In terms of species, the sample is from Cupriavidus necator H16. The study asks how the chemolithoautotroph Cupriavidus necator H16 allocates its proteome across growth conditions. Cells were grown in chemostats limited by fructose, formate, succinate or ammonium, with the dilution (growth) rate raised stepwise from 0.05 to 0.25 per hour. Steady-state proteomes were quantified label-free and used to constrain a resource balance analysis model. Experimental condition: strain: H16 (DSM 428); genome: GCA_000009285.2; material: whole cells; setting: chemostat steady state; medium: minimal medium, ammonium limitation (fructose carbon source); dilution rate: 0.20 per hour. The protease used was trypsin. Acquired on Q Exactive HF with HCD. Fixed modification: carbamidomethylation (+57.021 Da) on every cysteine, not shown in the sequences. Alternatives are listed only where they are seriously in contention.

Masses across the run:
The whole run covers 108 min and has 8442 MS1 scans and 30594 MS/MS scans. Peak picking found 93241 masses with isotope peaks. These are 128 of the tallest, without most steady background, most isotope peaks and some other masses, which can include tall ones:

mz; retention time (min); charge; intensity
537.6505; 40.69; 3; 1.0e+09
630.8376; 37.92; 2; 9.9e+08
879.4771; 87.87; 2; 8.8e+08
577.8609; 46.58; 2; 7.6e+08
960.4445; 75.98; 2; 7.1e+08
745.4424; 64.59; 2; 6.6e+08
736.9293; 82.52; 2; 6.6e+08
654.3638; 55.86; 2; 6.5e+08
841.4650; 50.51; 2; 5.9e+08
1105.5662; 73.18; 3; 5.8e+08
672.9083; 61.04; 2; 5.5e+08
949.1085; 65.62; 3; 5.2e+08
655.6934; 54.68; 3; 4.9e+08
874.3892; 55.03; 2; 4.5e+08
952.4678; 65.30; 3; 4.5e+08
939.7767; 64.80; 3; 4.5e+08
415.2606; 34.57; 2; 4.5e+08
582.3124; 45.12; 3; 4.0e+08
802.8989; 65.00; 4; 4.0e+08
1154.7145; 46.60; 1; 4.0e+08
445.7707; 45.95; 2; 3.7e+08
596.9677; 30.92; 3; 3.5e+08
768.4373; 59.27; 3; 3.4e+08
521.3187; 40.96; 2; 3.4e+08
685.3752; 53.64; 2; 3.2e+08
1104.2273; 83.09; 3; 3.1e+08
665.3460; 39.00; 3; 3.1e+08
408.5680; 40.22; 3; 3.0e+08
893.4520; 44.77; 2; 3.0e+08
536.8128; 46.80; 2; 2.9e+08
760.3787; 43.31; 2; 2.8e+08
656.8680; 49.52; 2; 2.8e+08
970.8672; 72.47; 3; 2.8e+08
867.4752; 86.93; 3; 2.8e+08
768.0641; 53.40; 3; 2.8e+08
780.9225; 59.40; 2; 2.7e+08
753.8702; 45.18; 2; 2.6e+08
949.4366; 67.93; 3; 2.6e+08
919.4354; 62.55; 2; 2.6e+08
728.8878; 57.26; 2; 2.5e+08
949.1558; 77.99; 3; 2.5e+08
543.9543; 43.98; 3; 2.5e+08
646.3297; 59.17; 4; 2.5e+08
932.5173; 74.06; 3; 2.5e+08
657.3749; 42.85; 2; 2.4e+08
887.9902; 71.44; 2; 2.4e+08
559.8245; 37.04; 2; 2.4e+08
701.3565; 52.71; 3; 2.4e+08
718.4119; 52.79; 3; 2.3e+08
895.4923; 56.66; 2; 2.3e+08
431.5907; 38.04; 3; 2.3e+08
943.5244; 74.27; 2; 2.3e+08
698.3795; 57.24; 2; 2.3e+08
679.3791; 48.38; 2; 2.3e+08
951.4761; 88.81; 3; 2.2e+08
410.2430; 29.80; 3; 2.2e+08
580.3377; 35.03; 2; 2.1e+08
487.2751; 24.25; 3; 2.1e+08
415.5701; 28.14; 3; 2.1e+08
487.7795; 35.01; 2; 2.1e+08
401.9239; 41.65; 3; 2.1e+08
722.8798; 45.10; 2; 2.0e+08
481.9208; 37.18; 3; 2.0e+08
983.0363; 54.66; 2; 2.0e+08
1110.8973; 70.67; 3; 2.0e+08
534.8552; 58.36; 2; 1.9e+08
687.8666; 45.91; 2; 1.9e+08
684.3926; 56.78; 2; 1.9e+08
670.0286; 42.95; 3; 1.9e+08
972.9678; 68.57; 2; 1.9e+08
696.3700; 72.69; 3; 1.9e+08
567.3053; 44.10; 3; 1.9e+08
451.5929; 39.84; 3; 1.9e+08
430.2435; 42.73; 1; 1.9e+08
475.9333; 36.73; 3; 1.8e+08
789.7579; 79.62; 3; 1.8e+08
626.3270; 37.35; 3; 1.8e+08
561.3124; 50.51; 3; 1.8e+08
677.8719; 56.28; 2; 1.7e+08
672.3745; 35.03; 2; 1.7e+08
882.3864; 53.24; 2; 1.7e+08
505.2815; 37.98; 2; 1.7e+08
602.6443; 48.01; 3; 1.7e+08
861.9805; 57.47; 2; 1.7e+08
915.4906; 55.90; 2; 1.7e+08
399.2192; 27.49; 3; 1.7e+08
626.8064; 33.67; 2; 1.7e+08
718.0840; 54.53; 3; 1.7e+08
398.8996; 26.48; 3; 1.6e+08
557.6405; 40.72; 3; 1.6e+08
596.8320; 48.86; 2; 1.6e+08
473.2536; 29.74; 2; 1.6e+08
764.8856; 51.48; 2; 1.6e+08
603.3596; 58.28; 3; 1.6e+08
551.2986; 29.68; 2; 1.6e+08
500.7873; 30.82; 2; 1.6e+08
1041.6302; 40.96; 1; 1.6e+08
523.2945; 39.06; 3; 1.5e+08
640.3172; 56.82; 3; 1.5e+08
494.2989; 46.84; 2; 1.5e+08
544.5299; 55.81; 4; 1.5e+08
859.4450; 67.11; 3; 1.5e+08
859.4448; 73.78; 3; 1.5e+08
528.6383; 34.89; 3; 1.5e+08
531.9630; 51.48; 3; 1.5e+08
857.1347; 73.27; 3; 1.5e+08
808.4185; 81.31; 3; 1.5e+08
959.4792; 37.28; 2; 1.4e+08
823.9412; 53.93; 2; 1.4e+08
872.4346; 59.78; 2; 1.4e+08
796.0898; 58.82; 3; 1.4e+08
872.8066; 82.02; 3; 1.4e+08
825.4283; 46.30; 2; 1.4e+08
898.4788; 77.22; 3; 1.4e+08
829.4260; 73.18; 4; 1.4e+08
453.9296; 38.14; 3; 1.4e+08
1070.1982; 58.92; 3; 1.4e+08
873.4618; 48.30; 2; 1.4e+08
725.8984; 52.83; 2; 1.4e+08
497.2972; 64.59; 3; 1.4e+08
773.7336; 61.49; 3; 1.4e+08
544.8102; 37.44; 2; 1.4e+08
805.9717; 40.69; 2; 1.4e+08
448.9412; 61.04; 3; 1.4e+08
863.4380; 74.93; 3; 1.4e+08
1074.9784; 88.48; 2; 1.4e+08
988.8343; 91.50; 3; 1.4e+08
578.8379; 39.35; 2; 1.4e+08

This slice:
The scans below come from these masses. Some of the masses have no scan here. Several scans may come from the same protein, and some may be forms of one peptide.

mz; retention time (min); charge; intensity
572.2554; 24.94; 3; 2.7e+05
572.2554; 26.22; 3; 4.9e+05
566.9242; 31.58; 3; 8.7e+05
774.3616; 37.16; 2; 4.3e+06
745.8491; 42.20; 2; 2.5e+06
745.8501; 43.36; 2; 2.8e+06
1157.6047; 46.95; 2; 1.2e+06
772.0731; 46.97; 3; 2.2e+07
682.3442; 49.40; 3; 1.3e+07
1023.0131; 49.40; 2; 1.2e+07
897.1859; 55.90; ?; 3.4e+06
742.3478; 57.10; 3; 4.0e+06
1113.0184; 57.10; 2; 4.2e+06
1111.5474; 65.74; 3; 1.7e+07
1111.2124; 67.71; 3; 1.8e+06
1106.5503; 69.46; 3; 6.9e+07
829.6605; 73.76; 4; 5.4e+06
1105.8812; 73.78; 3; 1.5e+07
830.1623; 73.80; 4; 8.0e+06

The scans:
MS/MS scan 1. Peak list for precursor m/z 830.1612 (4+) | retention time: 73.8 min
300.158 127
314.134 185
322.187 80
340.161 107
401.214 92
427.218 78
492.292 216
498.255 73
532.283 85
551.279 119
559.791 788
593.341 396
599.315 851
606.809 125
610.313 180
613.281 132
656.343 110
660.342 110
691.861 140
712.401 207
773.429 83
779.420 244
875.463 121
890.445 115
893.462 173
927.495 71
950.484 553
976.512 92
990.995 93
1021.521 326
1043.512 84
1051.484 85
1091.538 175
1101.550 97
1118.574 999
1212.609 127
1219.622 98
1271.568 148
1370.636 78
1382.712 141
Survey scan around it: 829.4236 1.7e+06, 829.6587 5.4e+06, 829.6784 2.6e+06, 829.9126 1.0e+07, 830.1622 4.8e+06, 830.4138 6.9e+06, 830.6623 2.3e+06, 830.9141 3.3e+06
Putative peptide: MSPTDLADLSSATLTHLAN(deam)GVTPAGNWTGLFR with an M+2 precursor
ID confidence: 0.90
Not ruled out: none
Source protein: Copper resistance protein A, multi-copper oxidase (copA, Q0JZ57)
Peaks accounted for: 322.187 is y2 | 492.292 is y4 | 593.341 is y5 | 779.420 is y6 | 893.462 is y7 | 950.484 is y8 | 1021.521 is y9 | 1118.574 is y10 | 559.791 is y10 2+ | 1219.622 is y11 | 610.313 is y11 2+ | 1101.550 is y10-NH3 | 551.279 is y10-NH3 2+ | 314.134 is int PTD | 340.161 is int PAGN | 427.218 is int PTDL | 498.255 is int PTDLA | 613.281 is int PTDLAD

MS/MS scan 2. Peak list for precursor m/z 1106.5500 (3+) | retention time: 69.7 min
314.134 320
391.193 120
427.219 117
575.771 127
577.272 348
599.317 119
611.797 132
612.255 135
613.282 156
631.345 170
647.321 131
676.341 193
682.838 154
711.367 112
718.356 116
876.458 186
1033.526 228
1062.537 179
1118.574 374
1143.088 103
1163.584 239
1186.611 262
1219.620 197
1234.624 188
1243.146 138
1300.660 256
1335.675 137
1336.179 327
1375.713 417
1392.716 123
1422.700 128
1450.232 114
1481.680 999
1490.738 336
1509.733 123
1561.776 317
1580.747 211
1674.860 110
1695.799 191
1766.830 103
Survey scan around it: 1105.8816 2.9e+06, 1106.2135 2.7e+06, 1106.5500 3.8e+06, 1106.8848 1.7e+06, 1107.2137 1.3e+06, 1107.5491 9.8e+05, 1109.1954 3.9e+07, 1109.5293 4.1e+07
Putative peptide: MSPTDLADLSSATLTHLAN(deam)GVTPAGNWTGLFR with an M+2 precursor
ID confidence: 0.90
Not ruled out: none
Source protein: Copper resistance protein A, multi-copper oxidase (copA, Q0JZ57)
Peaks accounted for: 1118.574 is y10 | 1219.620 is y11 | 1375.713 is y13 | 1490.738 is y14 | 1561.776 is y15 | 1674.860 is y16 | 1143.088 is y22 2+ | 1186.611 is y23 2+ | 1243.146 is y24 2+ | 1300.660 is y25 2+ | 1336.179 is y26 2+ | 1392.716 is y27 2+ | 1450.232 is y28 2+ | 1234.624 is y24-NH3 2+ | 314.134 is int PTD | 427.219 is int PTDL | 613.282 is int PTDLAD

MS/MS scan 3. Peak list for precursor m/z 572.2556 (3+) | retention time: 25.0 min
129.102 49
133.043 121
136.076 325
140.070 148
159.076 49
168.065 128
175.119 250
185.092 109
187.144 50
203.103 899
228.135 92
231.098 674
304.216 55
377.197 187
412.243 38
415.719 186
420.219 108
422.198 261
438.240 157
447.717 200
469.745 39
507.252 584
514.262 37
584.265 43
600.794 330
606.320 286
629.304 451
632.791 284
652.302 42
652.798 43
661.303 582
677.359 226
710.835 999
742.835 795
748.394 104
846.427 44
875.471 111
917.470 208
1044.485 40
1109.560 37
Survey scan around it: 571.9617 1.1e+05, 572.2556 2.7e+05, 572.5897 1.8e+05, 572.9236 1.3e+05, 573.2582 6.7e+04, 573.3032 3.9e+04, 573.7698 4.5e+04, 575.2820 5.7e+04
Putative peptide: TEYGPGTDM(ox)RVDMAR
ID confidence: 0.95
Not ruled out: none
Source protein: Copper resistance protein A, multi-copper oxidase (copA, Q0JZ57)
Peaks accounted for: 175.119 is y1 | 377.197 is y3 | 447.717 is y7 2+ | 584.265 is y10 2+ | 632.791 is y11 2+ | 661.303 is y12 2+ | 742.835 is y13 2+ | 231.098 is b2 | 415.719 is y7-CH4SO 2+ | 600.794 is y11-CH4SO 2+ | 629.304 is y12-CH4SO 2+ | 652.302 is y12-H2O 2+ | 710.835 is y13-CH4SO 2+ | 203.103 is a2 | 159.076 is int GT | 136.076 is imm Y | 652.798 is y12-H2O 2+ isotope
Probable co-eluting peptide: VGAHTVIAGCAAVSGSTR (3+, m/z 571.96): 228.135 is b3 | 420.219 is y4 | 507.252 is y5 | 606.320 is y6 | 677.359 is y7 | 748.394 is y8

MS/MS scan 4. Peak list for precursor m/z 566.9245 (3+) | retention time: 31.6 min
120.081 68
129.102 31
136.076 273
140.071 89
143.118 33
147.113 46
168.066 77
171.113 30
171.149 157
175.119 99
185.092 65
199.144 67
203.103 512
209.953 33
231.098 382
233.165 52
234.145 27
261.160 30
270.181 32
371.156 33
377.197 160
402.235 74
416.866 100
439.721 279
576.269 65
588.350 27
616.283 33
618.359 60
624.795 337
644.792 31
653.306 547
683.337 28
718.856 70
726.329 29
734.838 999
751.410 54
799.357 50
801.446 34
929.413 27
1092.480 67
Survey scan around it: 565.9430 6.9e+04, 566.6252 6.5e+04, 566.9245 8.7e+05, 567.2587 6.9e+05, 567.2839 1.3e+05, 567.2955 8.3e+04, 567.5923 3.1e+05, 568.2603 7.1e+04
Against scan 3, the neutral mass is about 15.99 Da lighter. Recurring here: that scan's b2, y1 and y3. Moved by the same mass, divided by the ion's charge: scan 3's y7 2+ to 439.721, y10 2+ to 576.269, y11 2+ to 624.795, y12 2+ to 653.306, y13 2+ to 734.838.
Putative peptide: TEYGPGTDMRVDMAR
ID confidence: 0.99
Not ruled out: none
Source protein: Copper resistance protein A, multi-copper oxidase (copA, Q0JZ57)
Peaks accounted for: 175.119 is y1 | 377.197 is y3 | 439.721 is y7 2+ | 576.269 is y10 2+ | 624.795 is y11 2+ | 653.306 is y12 2+ | 734.838 is y13 2+ | 799.357 is y14 2+ | 231.098 is b2 | 616.283 is y11-NH3 2+ | 644.792 is y12-NH3 2+ | 726.329 is y13-NH3 2+ | 203.103 is a2 | 371.156 is int PGTD | 136.076 is imm Y

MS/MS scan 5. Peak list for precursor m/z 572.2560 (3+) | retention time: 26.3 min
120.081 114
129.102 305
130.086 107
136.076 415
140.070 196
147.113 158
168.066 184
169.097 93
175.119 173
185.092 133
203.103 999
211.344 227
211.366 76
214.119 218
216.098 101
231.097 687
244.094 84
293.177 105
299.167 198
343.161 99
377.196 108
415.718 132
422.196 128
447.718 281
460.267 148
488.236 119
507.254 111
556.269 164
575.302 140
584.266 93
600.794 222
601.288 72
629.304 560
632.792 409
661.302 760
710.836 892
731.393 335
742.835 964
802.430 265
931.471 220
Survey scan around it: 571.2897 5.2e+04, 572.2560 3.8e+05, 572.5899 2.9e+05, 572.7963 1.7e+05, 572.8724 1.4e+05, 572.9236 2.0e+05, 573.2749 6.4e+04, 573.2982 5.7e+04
The same precursor as scan 3. Shared peaks include scan 3's b2, y1, y3, y7 2+, y10 2+, y11 2+, y12 2+ and y13 2+.
Putative peptide: TEYGPGTDM(ox)RVDMAR
ID confidence: 0.90
Not ruled out: TEYGPGTDMRVDM(ox)AR 0.05
The peaks do not settle the modification site.
Source protein: Copper resistance protein A, multi-copper oxidase (copA, Q0JZ57)
Peaks accounted for, assuming the first: 175.119 is y1 | 377.196 is y3 | 447.718 is y7 2+ | 584.266 is y10 2+ | 632.792 is y11 2+ | 661.302 is y12 2+ | 742.835 is y13 2+ | 231.097 is b2 | 415.718 is y7-CH4SO 2+ | 600.794 is y11-CH4SO 2+ | 629.304 is y12-CH4SO 2+ | 710.836 is y13-CH4SO 2+ | 203.103 is a2 | 136.076 is imm Y
Probable co-eluting peptide: VNEAGVIEDAK (2+, m/z 572.80): 147.113 is y1 | 214.119 is b2 | 343.161 is b3 | 575.302 is y5 | 731.393 is y7 | 802.430 is y8 | 931.471 is y9

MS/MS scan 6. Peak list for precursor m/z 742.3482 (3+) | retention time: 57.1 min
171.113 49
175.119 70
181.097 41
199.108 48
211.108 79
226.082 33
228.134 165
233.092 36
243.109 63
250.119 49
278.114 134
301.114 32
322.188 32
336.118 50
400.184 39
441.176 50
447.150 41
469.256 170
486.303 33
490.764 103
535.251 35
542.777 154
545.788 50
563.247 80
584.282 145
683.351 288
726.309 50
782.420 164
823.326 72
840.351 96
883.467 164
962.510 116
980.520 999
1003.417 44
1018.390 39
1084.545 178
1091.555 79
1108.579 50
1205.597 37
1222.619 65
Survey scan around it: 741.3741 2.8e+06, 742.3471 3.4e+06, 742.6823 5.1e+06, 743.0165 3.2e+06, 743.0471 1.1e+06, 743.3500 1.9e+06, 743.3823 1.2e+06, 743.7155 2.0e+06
Putative peptide: VQGDYYNYNQPTVVDFFR
ID confidence: 0.99
Not ruled out: none
Source protein: Copper resistance protein A, multi-copper oxidase (copA, Q0JZ57)
Peaks accounted for: 175.119 is y1 | 322.188 is y2 | 469.256 is y3 | 584.282 is y4 | 683.351 is y5 | 782.420 is y6 | 883.467 is y7 | 980.520 is y8 | 490.764 is y8 2+ | 1108.579 is y9 | 1222.619 is y10 | 228.134 is b2 | 400.184 is b4 | 563.247 is b5 | 726.309 is b6 | 840.351 is b7 | 1003.417 is b8 | 962.510 is y8-H2O | 1091.555 is y9-NH3 | 545.788 is y9-H2O 2+ | 1205.597 is y10-NH3 | 211.108 is b2-NH3 | 823.326 is b7-NH3 | 535.251 is a5 | 171.113 is int PT-CO | 181.097 is int PT-H2O | 199.108 is int PT | 243.109 is int NQ | 250.119 is int YN-CO | 278.114 is int YN | 301.114 is int QGD | 336.118 is int GDY | 441.176 is int YYN

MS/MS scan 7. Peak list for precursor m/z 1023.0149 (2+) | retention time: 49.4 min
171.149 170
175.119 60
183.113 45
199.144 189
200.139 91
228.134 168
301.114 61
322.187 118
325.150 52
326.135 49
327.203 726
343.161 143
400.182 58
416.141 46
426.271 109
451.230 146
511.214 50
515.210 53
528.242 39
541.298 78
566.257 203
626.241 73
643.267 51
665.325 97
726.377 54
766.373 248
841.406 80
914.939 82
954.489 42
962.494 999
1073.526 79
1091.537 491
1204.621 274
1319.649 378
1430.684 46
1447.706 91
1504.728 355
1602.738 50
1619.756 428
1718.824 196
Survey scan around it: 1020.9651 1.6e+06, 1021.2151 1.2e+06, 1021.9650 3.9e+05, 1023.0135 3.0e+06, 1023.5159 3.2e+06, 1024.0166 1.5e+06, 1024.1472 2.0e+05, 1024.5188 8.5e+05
Putative peptide: VVQVDGQDIEPVTVDEFR
ID confidence: 0.99
Not ruled out: none
Source protein: Copper resistance protein A, multi-copper oxidase (copA, Q0JZ57)
Peaks accounted for: 175.119 is y1 | 322.187 is y2 | 451.230 is y3 | 566.257 is y4 | 665.325 is y5 | 766.373 is y6 | 962.494 is y8 | 1091.537 is y9 | 1204.621 is y10 | 1319.649 is y11 | 1447.706 is y12 | 1504.728 is y13 | 1619.756 is y14 | 1718.824 is y15 | 199.144 is b2 | 327.203 is b3 | 426.271 is b4 | 541.298 is b5 | 726.377 is b7 | 841.406 is b8 | 954.489 is b9 | 1073.526 is y9-H2O | 1430.684 is y12-NH3 | 1602.738 is y14-NH3 | 914.939 is y16-H2O 2+ | 171.149 is a2 | 200.139 is int VQ-CO | 228.134 is int VQ | 301.114 is int DGQ | 343.161 is int QVD | 400.182 is int QVDG | 416.141 is int DGQD

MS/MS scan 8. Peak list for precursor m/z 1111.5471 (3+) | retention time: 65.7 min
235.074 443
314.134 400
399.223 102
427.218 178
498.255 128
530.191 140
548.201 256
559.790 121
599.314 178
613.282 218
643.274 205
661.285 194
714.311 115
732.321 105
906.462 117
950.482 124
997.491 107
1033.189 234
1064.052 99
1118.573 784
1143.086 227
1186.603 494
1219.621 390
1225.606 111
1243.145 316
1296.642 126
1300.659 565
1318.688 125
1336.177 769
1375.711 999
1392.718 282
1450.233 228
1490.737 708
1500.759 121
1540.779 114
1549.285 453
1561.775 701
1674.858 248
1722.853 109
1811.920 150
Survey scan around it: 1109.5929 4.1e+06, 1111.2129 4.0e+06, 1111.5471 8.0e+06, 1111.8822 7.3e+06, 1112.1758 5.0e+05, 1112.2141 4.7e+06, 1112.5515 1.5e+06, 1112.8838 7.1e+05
Putative peptide: M(ox)SPTDLADLSSATLTHLAN(deam)GVTPAGNWTGLFR with an M+1 precursor
ID confidence: 0.90
Not ruled out: none
Source protein: Copper resistance protein A, multi-copper oxidase (copA, Q0JZ57)
Peaks accounted for: 950.482 is y8 | 1118.573 is y10 | 559.790 is y10 2+ | 1219.621 is y11 | 1318.688 is y12 | 1375.711 is y13 | 1490.737 is y14 | 1561.775 is y15 | 1674.858 is y16 | 1811.920 is y17 | 906.462 is y17 2+ | 1064.052 is y20 2+ | 1143.086 is y22 2+ | 1186.603 is y23 2+ | 1243.145 is y24 2+ | 1300.659 is y25 2+ | 1336.177 is y26 2+ | 1392.718 is y27 2+ | 1450.233 is y28 2+ | 1500.759 is y29 2+ | 1549.285 is y30 2+ | 1033.189 is y30 3+ | 235.074 is b2 | 548.201 is b5 | 661.285 is b6 | 732.321 is b7 | 1540.779 is y30-NH3 2+ | 530.191 is b5-H2O | 643.274 is b6-H2O | 714.311 is b7-H2O | 314.134 is int PTD | 427.218 is int PTDL | 498.255 is int PTDLA | 613.282 is int PTDLAD

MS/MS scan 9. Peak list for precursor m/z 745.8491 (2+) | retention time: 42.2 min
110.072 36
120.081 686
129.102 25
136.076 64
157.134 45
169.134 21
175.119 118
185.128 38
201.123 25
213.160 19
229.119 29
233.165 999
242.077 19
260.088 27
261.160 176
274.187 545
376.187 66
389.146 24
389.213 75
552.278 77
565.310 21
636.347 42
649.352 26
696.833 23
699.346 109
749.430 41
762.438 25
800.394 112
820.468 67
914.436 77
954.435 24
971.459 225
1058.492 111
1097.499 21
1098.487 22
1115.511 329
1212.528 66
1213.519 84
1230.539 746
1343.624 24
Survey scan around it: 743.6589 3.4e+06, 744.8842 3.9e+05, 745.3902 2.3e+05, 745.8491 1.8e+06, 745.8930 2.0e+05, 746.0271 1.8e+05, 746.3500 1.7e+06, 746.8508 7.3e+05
Putative peptide: FIN(deam)GSGNTFYDVR
ID confidence: 0.99
Not ruled out: none
Source protein: Copper resistance protein A, multi-copper oxidase (copA, Q0JZ57)
Peaks accounted for: 175.119 is y1 | 274.187 is y2 | 389.213 is y3 | 552.278 is y4 | 699.346 is y5 | 800.394 is y6 | 914.436 is y7 | 971.459 is y8 | 1058.492 is y9 | 1115.511 is y10 | 1230.539 is y11 | 1343.624 is y12 | 261.160 is b2 | 376.187 is b3 | 954.435 is y8-NH3 | 1097.499 is y10-H2O | 1098.487 is y10-NH3 | 1212.528 is y11-H2O | 1213.519 is y11-NH3 | 233.165 is a2 | 201.123 is int IN(deam)-CO | 229.119 is int IN(deam) | 242.077 is int N(deam)GS-H2O | 260.088 is int N(deam)GS | 120.081 is imm F | 136.076 is imm Y

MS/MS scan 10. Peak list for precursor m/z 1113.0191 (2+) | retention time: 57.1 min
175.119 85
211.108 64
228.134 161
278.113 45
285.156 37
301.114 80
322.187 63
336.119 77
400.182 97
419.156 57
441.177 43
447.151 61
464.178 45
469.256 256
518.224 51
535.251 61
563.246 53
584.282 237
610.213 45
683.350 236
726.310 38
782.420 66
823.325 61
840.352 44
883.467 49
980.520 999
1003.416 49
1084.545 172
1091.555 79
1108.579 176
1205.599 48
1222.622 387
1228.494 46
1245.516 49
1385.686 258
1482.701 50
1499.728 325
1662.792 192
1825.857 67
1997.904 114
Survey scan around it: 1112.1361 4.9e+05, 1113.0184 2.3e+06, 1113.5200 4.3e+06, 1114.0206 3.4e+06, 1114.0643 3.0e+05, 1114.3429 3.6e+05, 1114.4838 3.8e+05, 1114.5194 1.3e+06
Same neutral mass as scan 6, in a different charge state and at about the same time. The peaks in common include that scan's y3, y4, y5, y6, y7, y8, y9 and y10.
Putative peptide: VQGDYYNYNQPTVVDFFR
ID confidence: 0.99
Not ruled out: none
Source protein: Copper resistance protein A, multi-copper oxidase (copA, Q0JZ57)
Peaks accounted for: 175.119 is y1 | 322.187 is y2 | 469.256 is y3 | 584.282 is y4 | 683.350 is y5 | 782.420 is y6 | 883.467 is y7 | 980.520 is y8 | 1108.579 is y9 | 1222.622 is y10 | 1385.686 is y11 | 1499.728 is y12 | 1662.792 is y13 | 1825.857 is y14 | 1997.904 is y16 | 228.134 is b2 | 285.156 is b3 | 400.182 is b4 | 563.246 is b5 | 726.310 is b6 | 840.352 is b7 | 1003.416 is b8 | 1245.516 is b10 | 1091.555 is y9-NH3 | 1205.599 is y10-NH3 | 1482.701 is y12-NH3 | 211.108 is b2-NH3 | 823.325 is b7-NH3 | 1228.494 is b10-NH3 | 535.251 is a5 | 278.113 is int YN | 301.114 is int QGD | 336.119 is int GDY | 441.177 is int YYN | 464.178 is int QGDY

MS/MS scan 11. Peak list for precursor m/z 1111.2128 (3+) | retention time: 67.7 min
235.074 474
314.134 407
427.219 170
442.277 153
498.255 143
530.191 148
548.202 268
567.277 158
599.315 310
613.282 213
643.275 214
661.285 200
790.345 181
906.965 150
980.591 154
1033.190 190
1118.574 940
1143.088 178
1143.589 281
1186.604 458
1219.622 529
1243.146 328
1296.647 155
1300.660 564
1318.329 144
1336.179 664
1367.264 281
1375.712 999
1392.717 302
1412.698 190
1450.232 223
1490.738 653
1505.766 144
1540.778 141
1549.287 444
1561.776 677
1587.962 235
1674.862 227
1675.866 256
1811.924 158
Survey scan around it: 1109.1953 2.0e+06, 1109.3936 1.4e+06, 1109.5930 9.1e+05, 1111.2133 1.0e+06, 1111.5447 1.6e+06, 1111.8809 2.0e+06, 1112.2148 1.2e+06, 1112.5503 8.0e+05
Putative peptide: M(ox)SPTDLADLSSATLTHLAN(deam)GVTPAGNWTGLFR
ID confidence: 0.90
Not ruled out: none
Source protein: Copper resistance protein A, multi-copper oxidase (copA, Q0JZ57)
Peaks accounted for: 1118.574 is y10 | 1219.622 is y11 | 1375.712 is y13 | 1490.738 is y14 | 1561.776 is y15 | 1674.862 is y16 | 1811.924 is y17 | 1143.088 is y22 2+ | 1186.604 is y23 2+ | 1243.146 is y24 2+ | 1300.660 is y25 2+ | 1336.179 is y26 2+ | 1392.717 is y27 2+ | 1450.232 is y28 2+ | 1549.287 is y30 2+ | 1033.190 is y30 3+ | 235.074 is b2 | 548.202 is b5 | 661.285 is b6 | 1540.778 is y30-NH3 2+ | 530.191 is b5-H2O | 643.275 is b6-H2O | 314.134 is int PTD | 427.219 is int PTDL | 498.255 is int PTDLA | 613.282 is int PTDLAD | 1143.589 is y22 2+ isotope | 1675.866 is y16 isotope

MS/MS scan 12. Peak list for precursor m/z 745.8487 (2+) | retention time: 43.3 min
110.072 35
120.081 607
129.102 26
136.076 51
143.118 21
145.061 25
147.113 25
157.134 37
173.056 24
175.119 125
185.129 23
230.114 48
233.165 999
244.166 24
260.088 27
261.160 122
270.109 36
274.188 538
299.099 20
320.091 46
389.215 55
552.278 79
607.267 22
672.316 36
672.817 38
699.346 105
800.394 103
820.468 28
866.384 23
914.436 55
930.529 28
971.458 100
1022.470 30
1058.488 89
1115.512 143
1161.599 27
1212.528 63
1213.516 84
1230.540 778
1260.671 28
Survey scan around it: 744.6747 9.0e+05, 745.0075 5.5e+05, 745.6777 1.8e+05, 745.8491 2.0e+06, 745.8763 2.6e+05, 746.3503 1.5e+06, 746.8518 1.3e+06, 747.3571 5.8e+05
The same precursor as scan 9. Recurring here: scan 9's y4, y5, y6, y7, y8, y9, y10 and y11.
Putative peptide: FIN(deam)GSGNTFYDVR
ID confidence: 0.99
Not ruled out: none
Source protein: Copper resistance protein A, multi-copper oxidase (copA, Q0JZ57)
Peaks accounted for: 175.119 is y1 | 274.188 is y2 | 389.215 is y3 | 552.278 is y4 | 699.346 is y5 | 800.394 is y6 | 914.436 is y7 | 971.458 is y8 | 1058.488 is y9 | 1115.512 is y10 | 1230.540 is y11 | 672.316 is y12 2+ | 261.160 is b2 | 1212.528 is y11-H2O | 1213.516 is y11-NH3 | 233.165 is a2 | 145.061 is int GS | 173.056 is int N(deam)G | 260.088 is int N(deam)GS | 120.081 is imm F | 136.076 is imm Y | 672.817 is y12 2+ isotope

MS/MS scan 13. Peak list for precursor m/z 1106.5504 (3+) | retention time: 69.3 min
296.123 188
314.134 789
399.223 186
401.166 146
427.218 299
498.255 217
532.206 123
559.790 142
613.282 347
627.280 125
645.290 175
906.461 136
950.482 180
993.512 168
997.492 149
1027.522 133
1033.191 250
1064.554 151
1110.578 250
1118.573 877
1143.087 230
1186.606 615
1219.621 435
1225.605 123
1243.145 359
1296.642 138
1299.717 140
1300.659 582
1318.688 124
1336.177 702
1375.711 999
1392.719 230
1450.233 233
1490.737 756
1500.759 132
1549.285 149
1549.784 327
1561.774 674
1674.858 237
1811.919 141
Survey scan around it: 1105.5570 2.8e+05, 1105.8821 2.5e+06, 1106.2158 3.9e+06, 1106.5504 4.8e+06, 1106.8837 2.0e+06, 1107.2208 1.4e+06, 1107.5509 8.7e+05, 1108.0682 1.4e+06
Putative peptide: MSPTDLADLSSATLTHLAN(deam)GVTPAGNWTGLFR with an M+2 precursor
ID confidence: 0.90
Not ruled out: none
Source protein: Copper resistance protein A, multi-copper oxidase (copA, Q0JZ57)
Peaks accounted for: 950.482 is y8 | 1118.573 is y10 | 559.790 is y10 2+ | 1219.621 is y11 | 1318.688 is y12 | 1375.711 is y13 | 1490.737 is y14 | 1561.774 is y15 | 1674.858 is y16 | 1811.919 is y17 | 906.461 is y17 2+ | 1143.087 is y22 2+ | 1186.606 is y23 2+ | 1243.145 is y24 2+ | 1300.659 is y25 2+ | 1336.177 is y26 2+ | 1392.719 is y27 2+ | 1450.233 is y28 2+ | 1500.759 is y29 2+ | 1549.285 is y30 2+ | 1033.191 is y30 3+ | 532.206 is b5 | 645.290 is b6 | 627.280 is b6-H2O | 296.123 is int PTD-H2O | 314.134 is int PTD | 401.166 is int SPTD | 427.218 is int PTDL | 498.255 is int PTDLA | 613.282 is int PTDLAD | 1549.784 is y30 2+ isotope

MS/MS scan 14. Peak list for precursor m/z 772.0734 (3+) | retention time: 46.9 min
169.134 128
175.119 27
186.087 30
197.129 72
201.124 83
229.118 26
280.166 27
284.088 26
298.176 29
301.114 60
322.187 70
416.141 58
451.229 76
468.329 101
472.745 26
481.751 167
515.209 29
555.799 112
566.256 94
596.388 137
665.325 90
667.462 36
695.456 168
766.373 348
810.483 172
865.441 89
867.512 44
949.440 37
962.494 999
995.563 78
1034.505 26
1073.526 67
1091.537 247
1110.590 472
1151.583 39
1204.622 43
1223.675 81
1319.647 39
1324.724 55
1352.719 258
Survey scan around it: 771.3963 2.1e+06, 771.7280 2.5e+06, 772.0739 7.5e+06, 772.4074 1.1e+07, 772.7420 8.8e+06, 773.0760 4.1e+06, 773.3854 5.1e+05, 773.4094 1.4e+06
Against scan 7, the neutral mass is about 269.18 Da heavier. Shared peaks include that scan's y3, y4, y5, y6, y8, y9, y10 and y11. Moved by the same mass: that scan's b2 to 468.329 (b4 here), b3 to 596.388 (b5 here), b4 to 695.456 (b6 here), b5 to 810.483 (b7 here), b7 to 995.563 (b9 here).
Putative peptide: LRVVQVDGQDIEPVTVDEFR
ID confidence: 0.99
Not ruled out: none
Source protein: Copper resistance protein A, multi-copper oxidase (copA, Q0JZ57)
Peaks accounted for: 175.119 is y1 | 322.187 is y2 | 451.229 is y3 | 566.256 is y4 | 665.325 is y5 | 766.373 is y6 | 865.441 is y7 | 962.494 is y8 | 481.751 is y8 2+ | 1091.537 is y9 | 1204.622 is y10 | 1319.647 is y11 | 468.329 is b4 | 596.388 is b5 | 695.456 is b6 | 810.483 is b7 | 867.512 is b8 | 995.563 is b9 | 1110.590 is b10 | 555.799 is b10 2+ | 1223.675 is b11 | 1352.719 is b12 | 472.745 is y8-H2O 2+ | 1073.526 is y9-H2O | 667.462 is a6 | 1324.724 is a12 | 169.134 is int PV-CO | 186.087 is int GQ | 197.129 is int PV | 201.124 is int VT | 229.118 is int DI | 280.166 is int PVT-H2O | 298.176 is int PVT | 301.114 is int DGQ | 416.141 is int DGQD

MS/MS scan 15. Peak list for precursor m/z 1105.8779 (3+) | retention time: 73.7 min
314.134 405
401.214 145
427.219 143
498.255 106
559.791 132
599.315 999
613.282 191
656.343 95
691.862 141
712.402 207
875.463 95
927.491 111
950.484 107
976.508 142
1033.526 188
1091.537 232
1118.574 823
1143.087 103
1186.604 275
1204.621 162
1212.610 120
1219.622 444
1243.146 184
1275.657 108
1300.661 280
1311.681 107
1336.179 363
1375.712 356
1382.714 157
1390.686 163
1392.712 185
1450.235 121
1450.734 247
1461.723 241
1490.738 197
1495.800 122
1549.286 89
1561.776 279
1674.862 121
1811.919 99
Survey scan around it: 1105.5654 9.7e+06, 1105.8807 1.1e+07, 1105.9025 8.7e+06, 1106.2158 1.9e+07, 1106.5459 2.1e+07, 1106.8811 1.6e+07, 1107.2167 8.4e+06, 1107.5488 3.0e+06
Compared with scan 11, the neutral mass is about 16.00 Da lighter. The peaks in common include that scan's y22 2+, y23 2+, y24 2+, y25 2+, y26 2+, y27 2+, y28 2+ and y30 2+.
Putative peptide: MSPTDLADLSSATLTHLAN(deam)GVTPAGNWTGLFR
ID confidence: 0.99
Not ruled out: none
Source protein: Copper resistance protein A, multi-copper oxidase (copA, Q0JZ57)
Peaks accounted for: 950.484 is y8 | 1118.574 is y10 | 559.791 is y10 2+ | 1219.622 is y11 | 1375.712 is y13 | 1490.738 is y14 | 1561.776 is y15 | 1674.862 is y16 | 1811.919 is y17 | 1143.087 is y22 2+ | 1186.604 is y23 2+ | 1243.146 is y24 2+ | 1300.661 is y25 2+ | 1336.179 is y26 2+ | 1392.712 is y27 2+ | 1450.235 is y28 2+ | 1549.286 is y30 2+ | 314.134 is int PTD | 427.219 is int PTDL | 498.255 is int PTDLA | 613.282 is int PTDLAD | 1450.734 is y28 2+ isotope

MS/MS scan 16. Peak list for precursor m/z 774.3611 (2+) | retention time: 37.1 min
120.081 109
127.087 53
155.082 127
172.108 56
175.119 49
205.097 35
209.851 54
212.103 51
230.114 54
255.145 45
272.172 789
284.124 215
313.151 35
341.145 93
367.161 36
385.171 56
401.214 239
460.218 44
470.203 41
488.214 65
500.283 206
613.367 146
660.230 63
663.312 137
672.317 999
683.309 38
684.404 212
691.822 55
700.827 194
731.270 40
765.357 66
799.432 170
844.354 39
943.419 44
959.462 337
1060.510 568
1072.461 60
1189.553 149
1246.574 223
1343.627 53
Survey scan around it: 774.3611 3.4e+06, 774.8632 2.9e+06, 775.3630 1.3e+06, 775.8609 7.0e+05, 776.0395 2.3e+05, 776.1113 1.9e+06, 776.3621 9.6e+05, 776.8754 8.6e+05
Putative peptide: FGPGETCDAIVEPR
ID confidence: 0.99
Not ruled out: none
Source protein: Copper resistance protein A, multi-copper oxidase (copA, Q0JZ57)
Peaks accounted for: 175.119 is y1 | 272.172 is y2 | 401.214 is y3 | 500.283 is y4 | 613.367 is y5 | 684.404 is y6 | 799.432 is y7 | 959.462 is y8 | 1060.510 is y9 | 1189.553 is y10 | 1246.574 is y11 | 1343.627 is y12 | 672.317 is y12 2+ | 700.827 is y13 2+ | 205.097 is b2 | 488.214 is b5 | 255.145 is y2-NH3 | 663.312 is y12-H2O 2+ | 691.822 is y13-H2O 2+ | 470.203 is b5-H2O | 460.218 is a5 | 765.357 is precursor-H2O 2+ | 127.087 is int GP-CO | 155.082 is int GP | 212.103 is int GPG | 284.124 is int PGE | 341.145 is int GPGE | 385.171 is int PGET | 660.230 is int PGETCD | 120.081 is imm F

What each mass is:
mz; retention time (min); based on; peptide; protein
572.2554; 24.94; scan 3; TEYGPGTDM(ox)RVDMAR; copA
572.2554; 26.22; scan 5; TEYGPGTDM(ox)RVDMAR (site uncertain); copA
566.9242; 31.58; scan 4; TEYGPGTDMRVDMAR; copA
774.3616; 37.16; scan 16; FGPGETCDAIVEPR; copA
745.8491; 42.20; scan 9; FIN(deam)GSGNTFYDVR; copA
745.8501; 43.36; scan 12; FIN(deam)GSGNTFYDVR; copA
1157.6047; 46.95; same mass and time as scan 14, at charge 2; LRVVQVDGQDIEPVTVDEFR; copA
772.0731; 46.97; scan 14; LRVVQVDGQDIEPVTVDEFR; copA
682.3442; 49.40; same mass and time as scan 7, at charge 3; VVQVDGQDIEPVTVDEFR; copA
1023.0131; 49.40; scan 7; VVQVDGQDIEPVTVDEFR; copA
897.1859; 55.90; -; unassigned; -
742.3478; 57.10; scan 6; VQGDYYNYNQPTVVDFFR; copA
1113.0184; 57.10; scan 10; VQGDYYNYNQPTVVDFFR; copA
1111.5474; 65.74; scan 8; M(ox)SPTDLADLSSATLTHLAN(deam)GVTPAGNWTGLFR with an M+1 precursor; copA
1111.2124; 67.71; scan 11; M(ox)SPTDLADLSSATLTHLAN(deam)GVTPAGNWTGLFR; copA
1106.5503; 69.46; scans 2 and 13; MSPTDLADLSSATLTHLAN(deam)GVTPAGNWTGLFR with an M+2 precursor; copA
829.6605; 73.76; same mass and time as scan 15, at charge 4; MSPTDLADLSSATLTHLAN(deam)GVTPAGNWTGLFR; copA
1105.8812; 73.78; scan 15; MSPTDLADLSSATLTHLAN(deam)GVTPAGNWTGLFR; copA
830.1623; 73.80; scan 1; MSPTDLADLSSATLTHLAN(deam)GVTPAGNWTGLFR with an M+2 precursor; copA

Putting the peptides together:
- Scans 1, 2, 3, 4, 5, 6, 7, 8, 9, 10, 11, 12, 13, 14, 15 and 16: 7 peptides of Copper resistance protein A, multi-copper oxidase (copA, Q0JZ57). These scans cover residues 215-232, 254-285, 294-306, 312-345 and 449-463 of its 614 residues.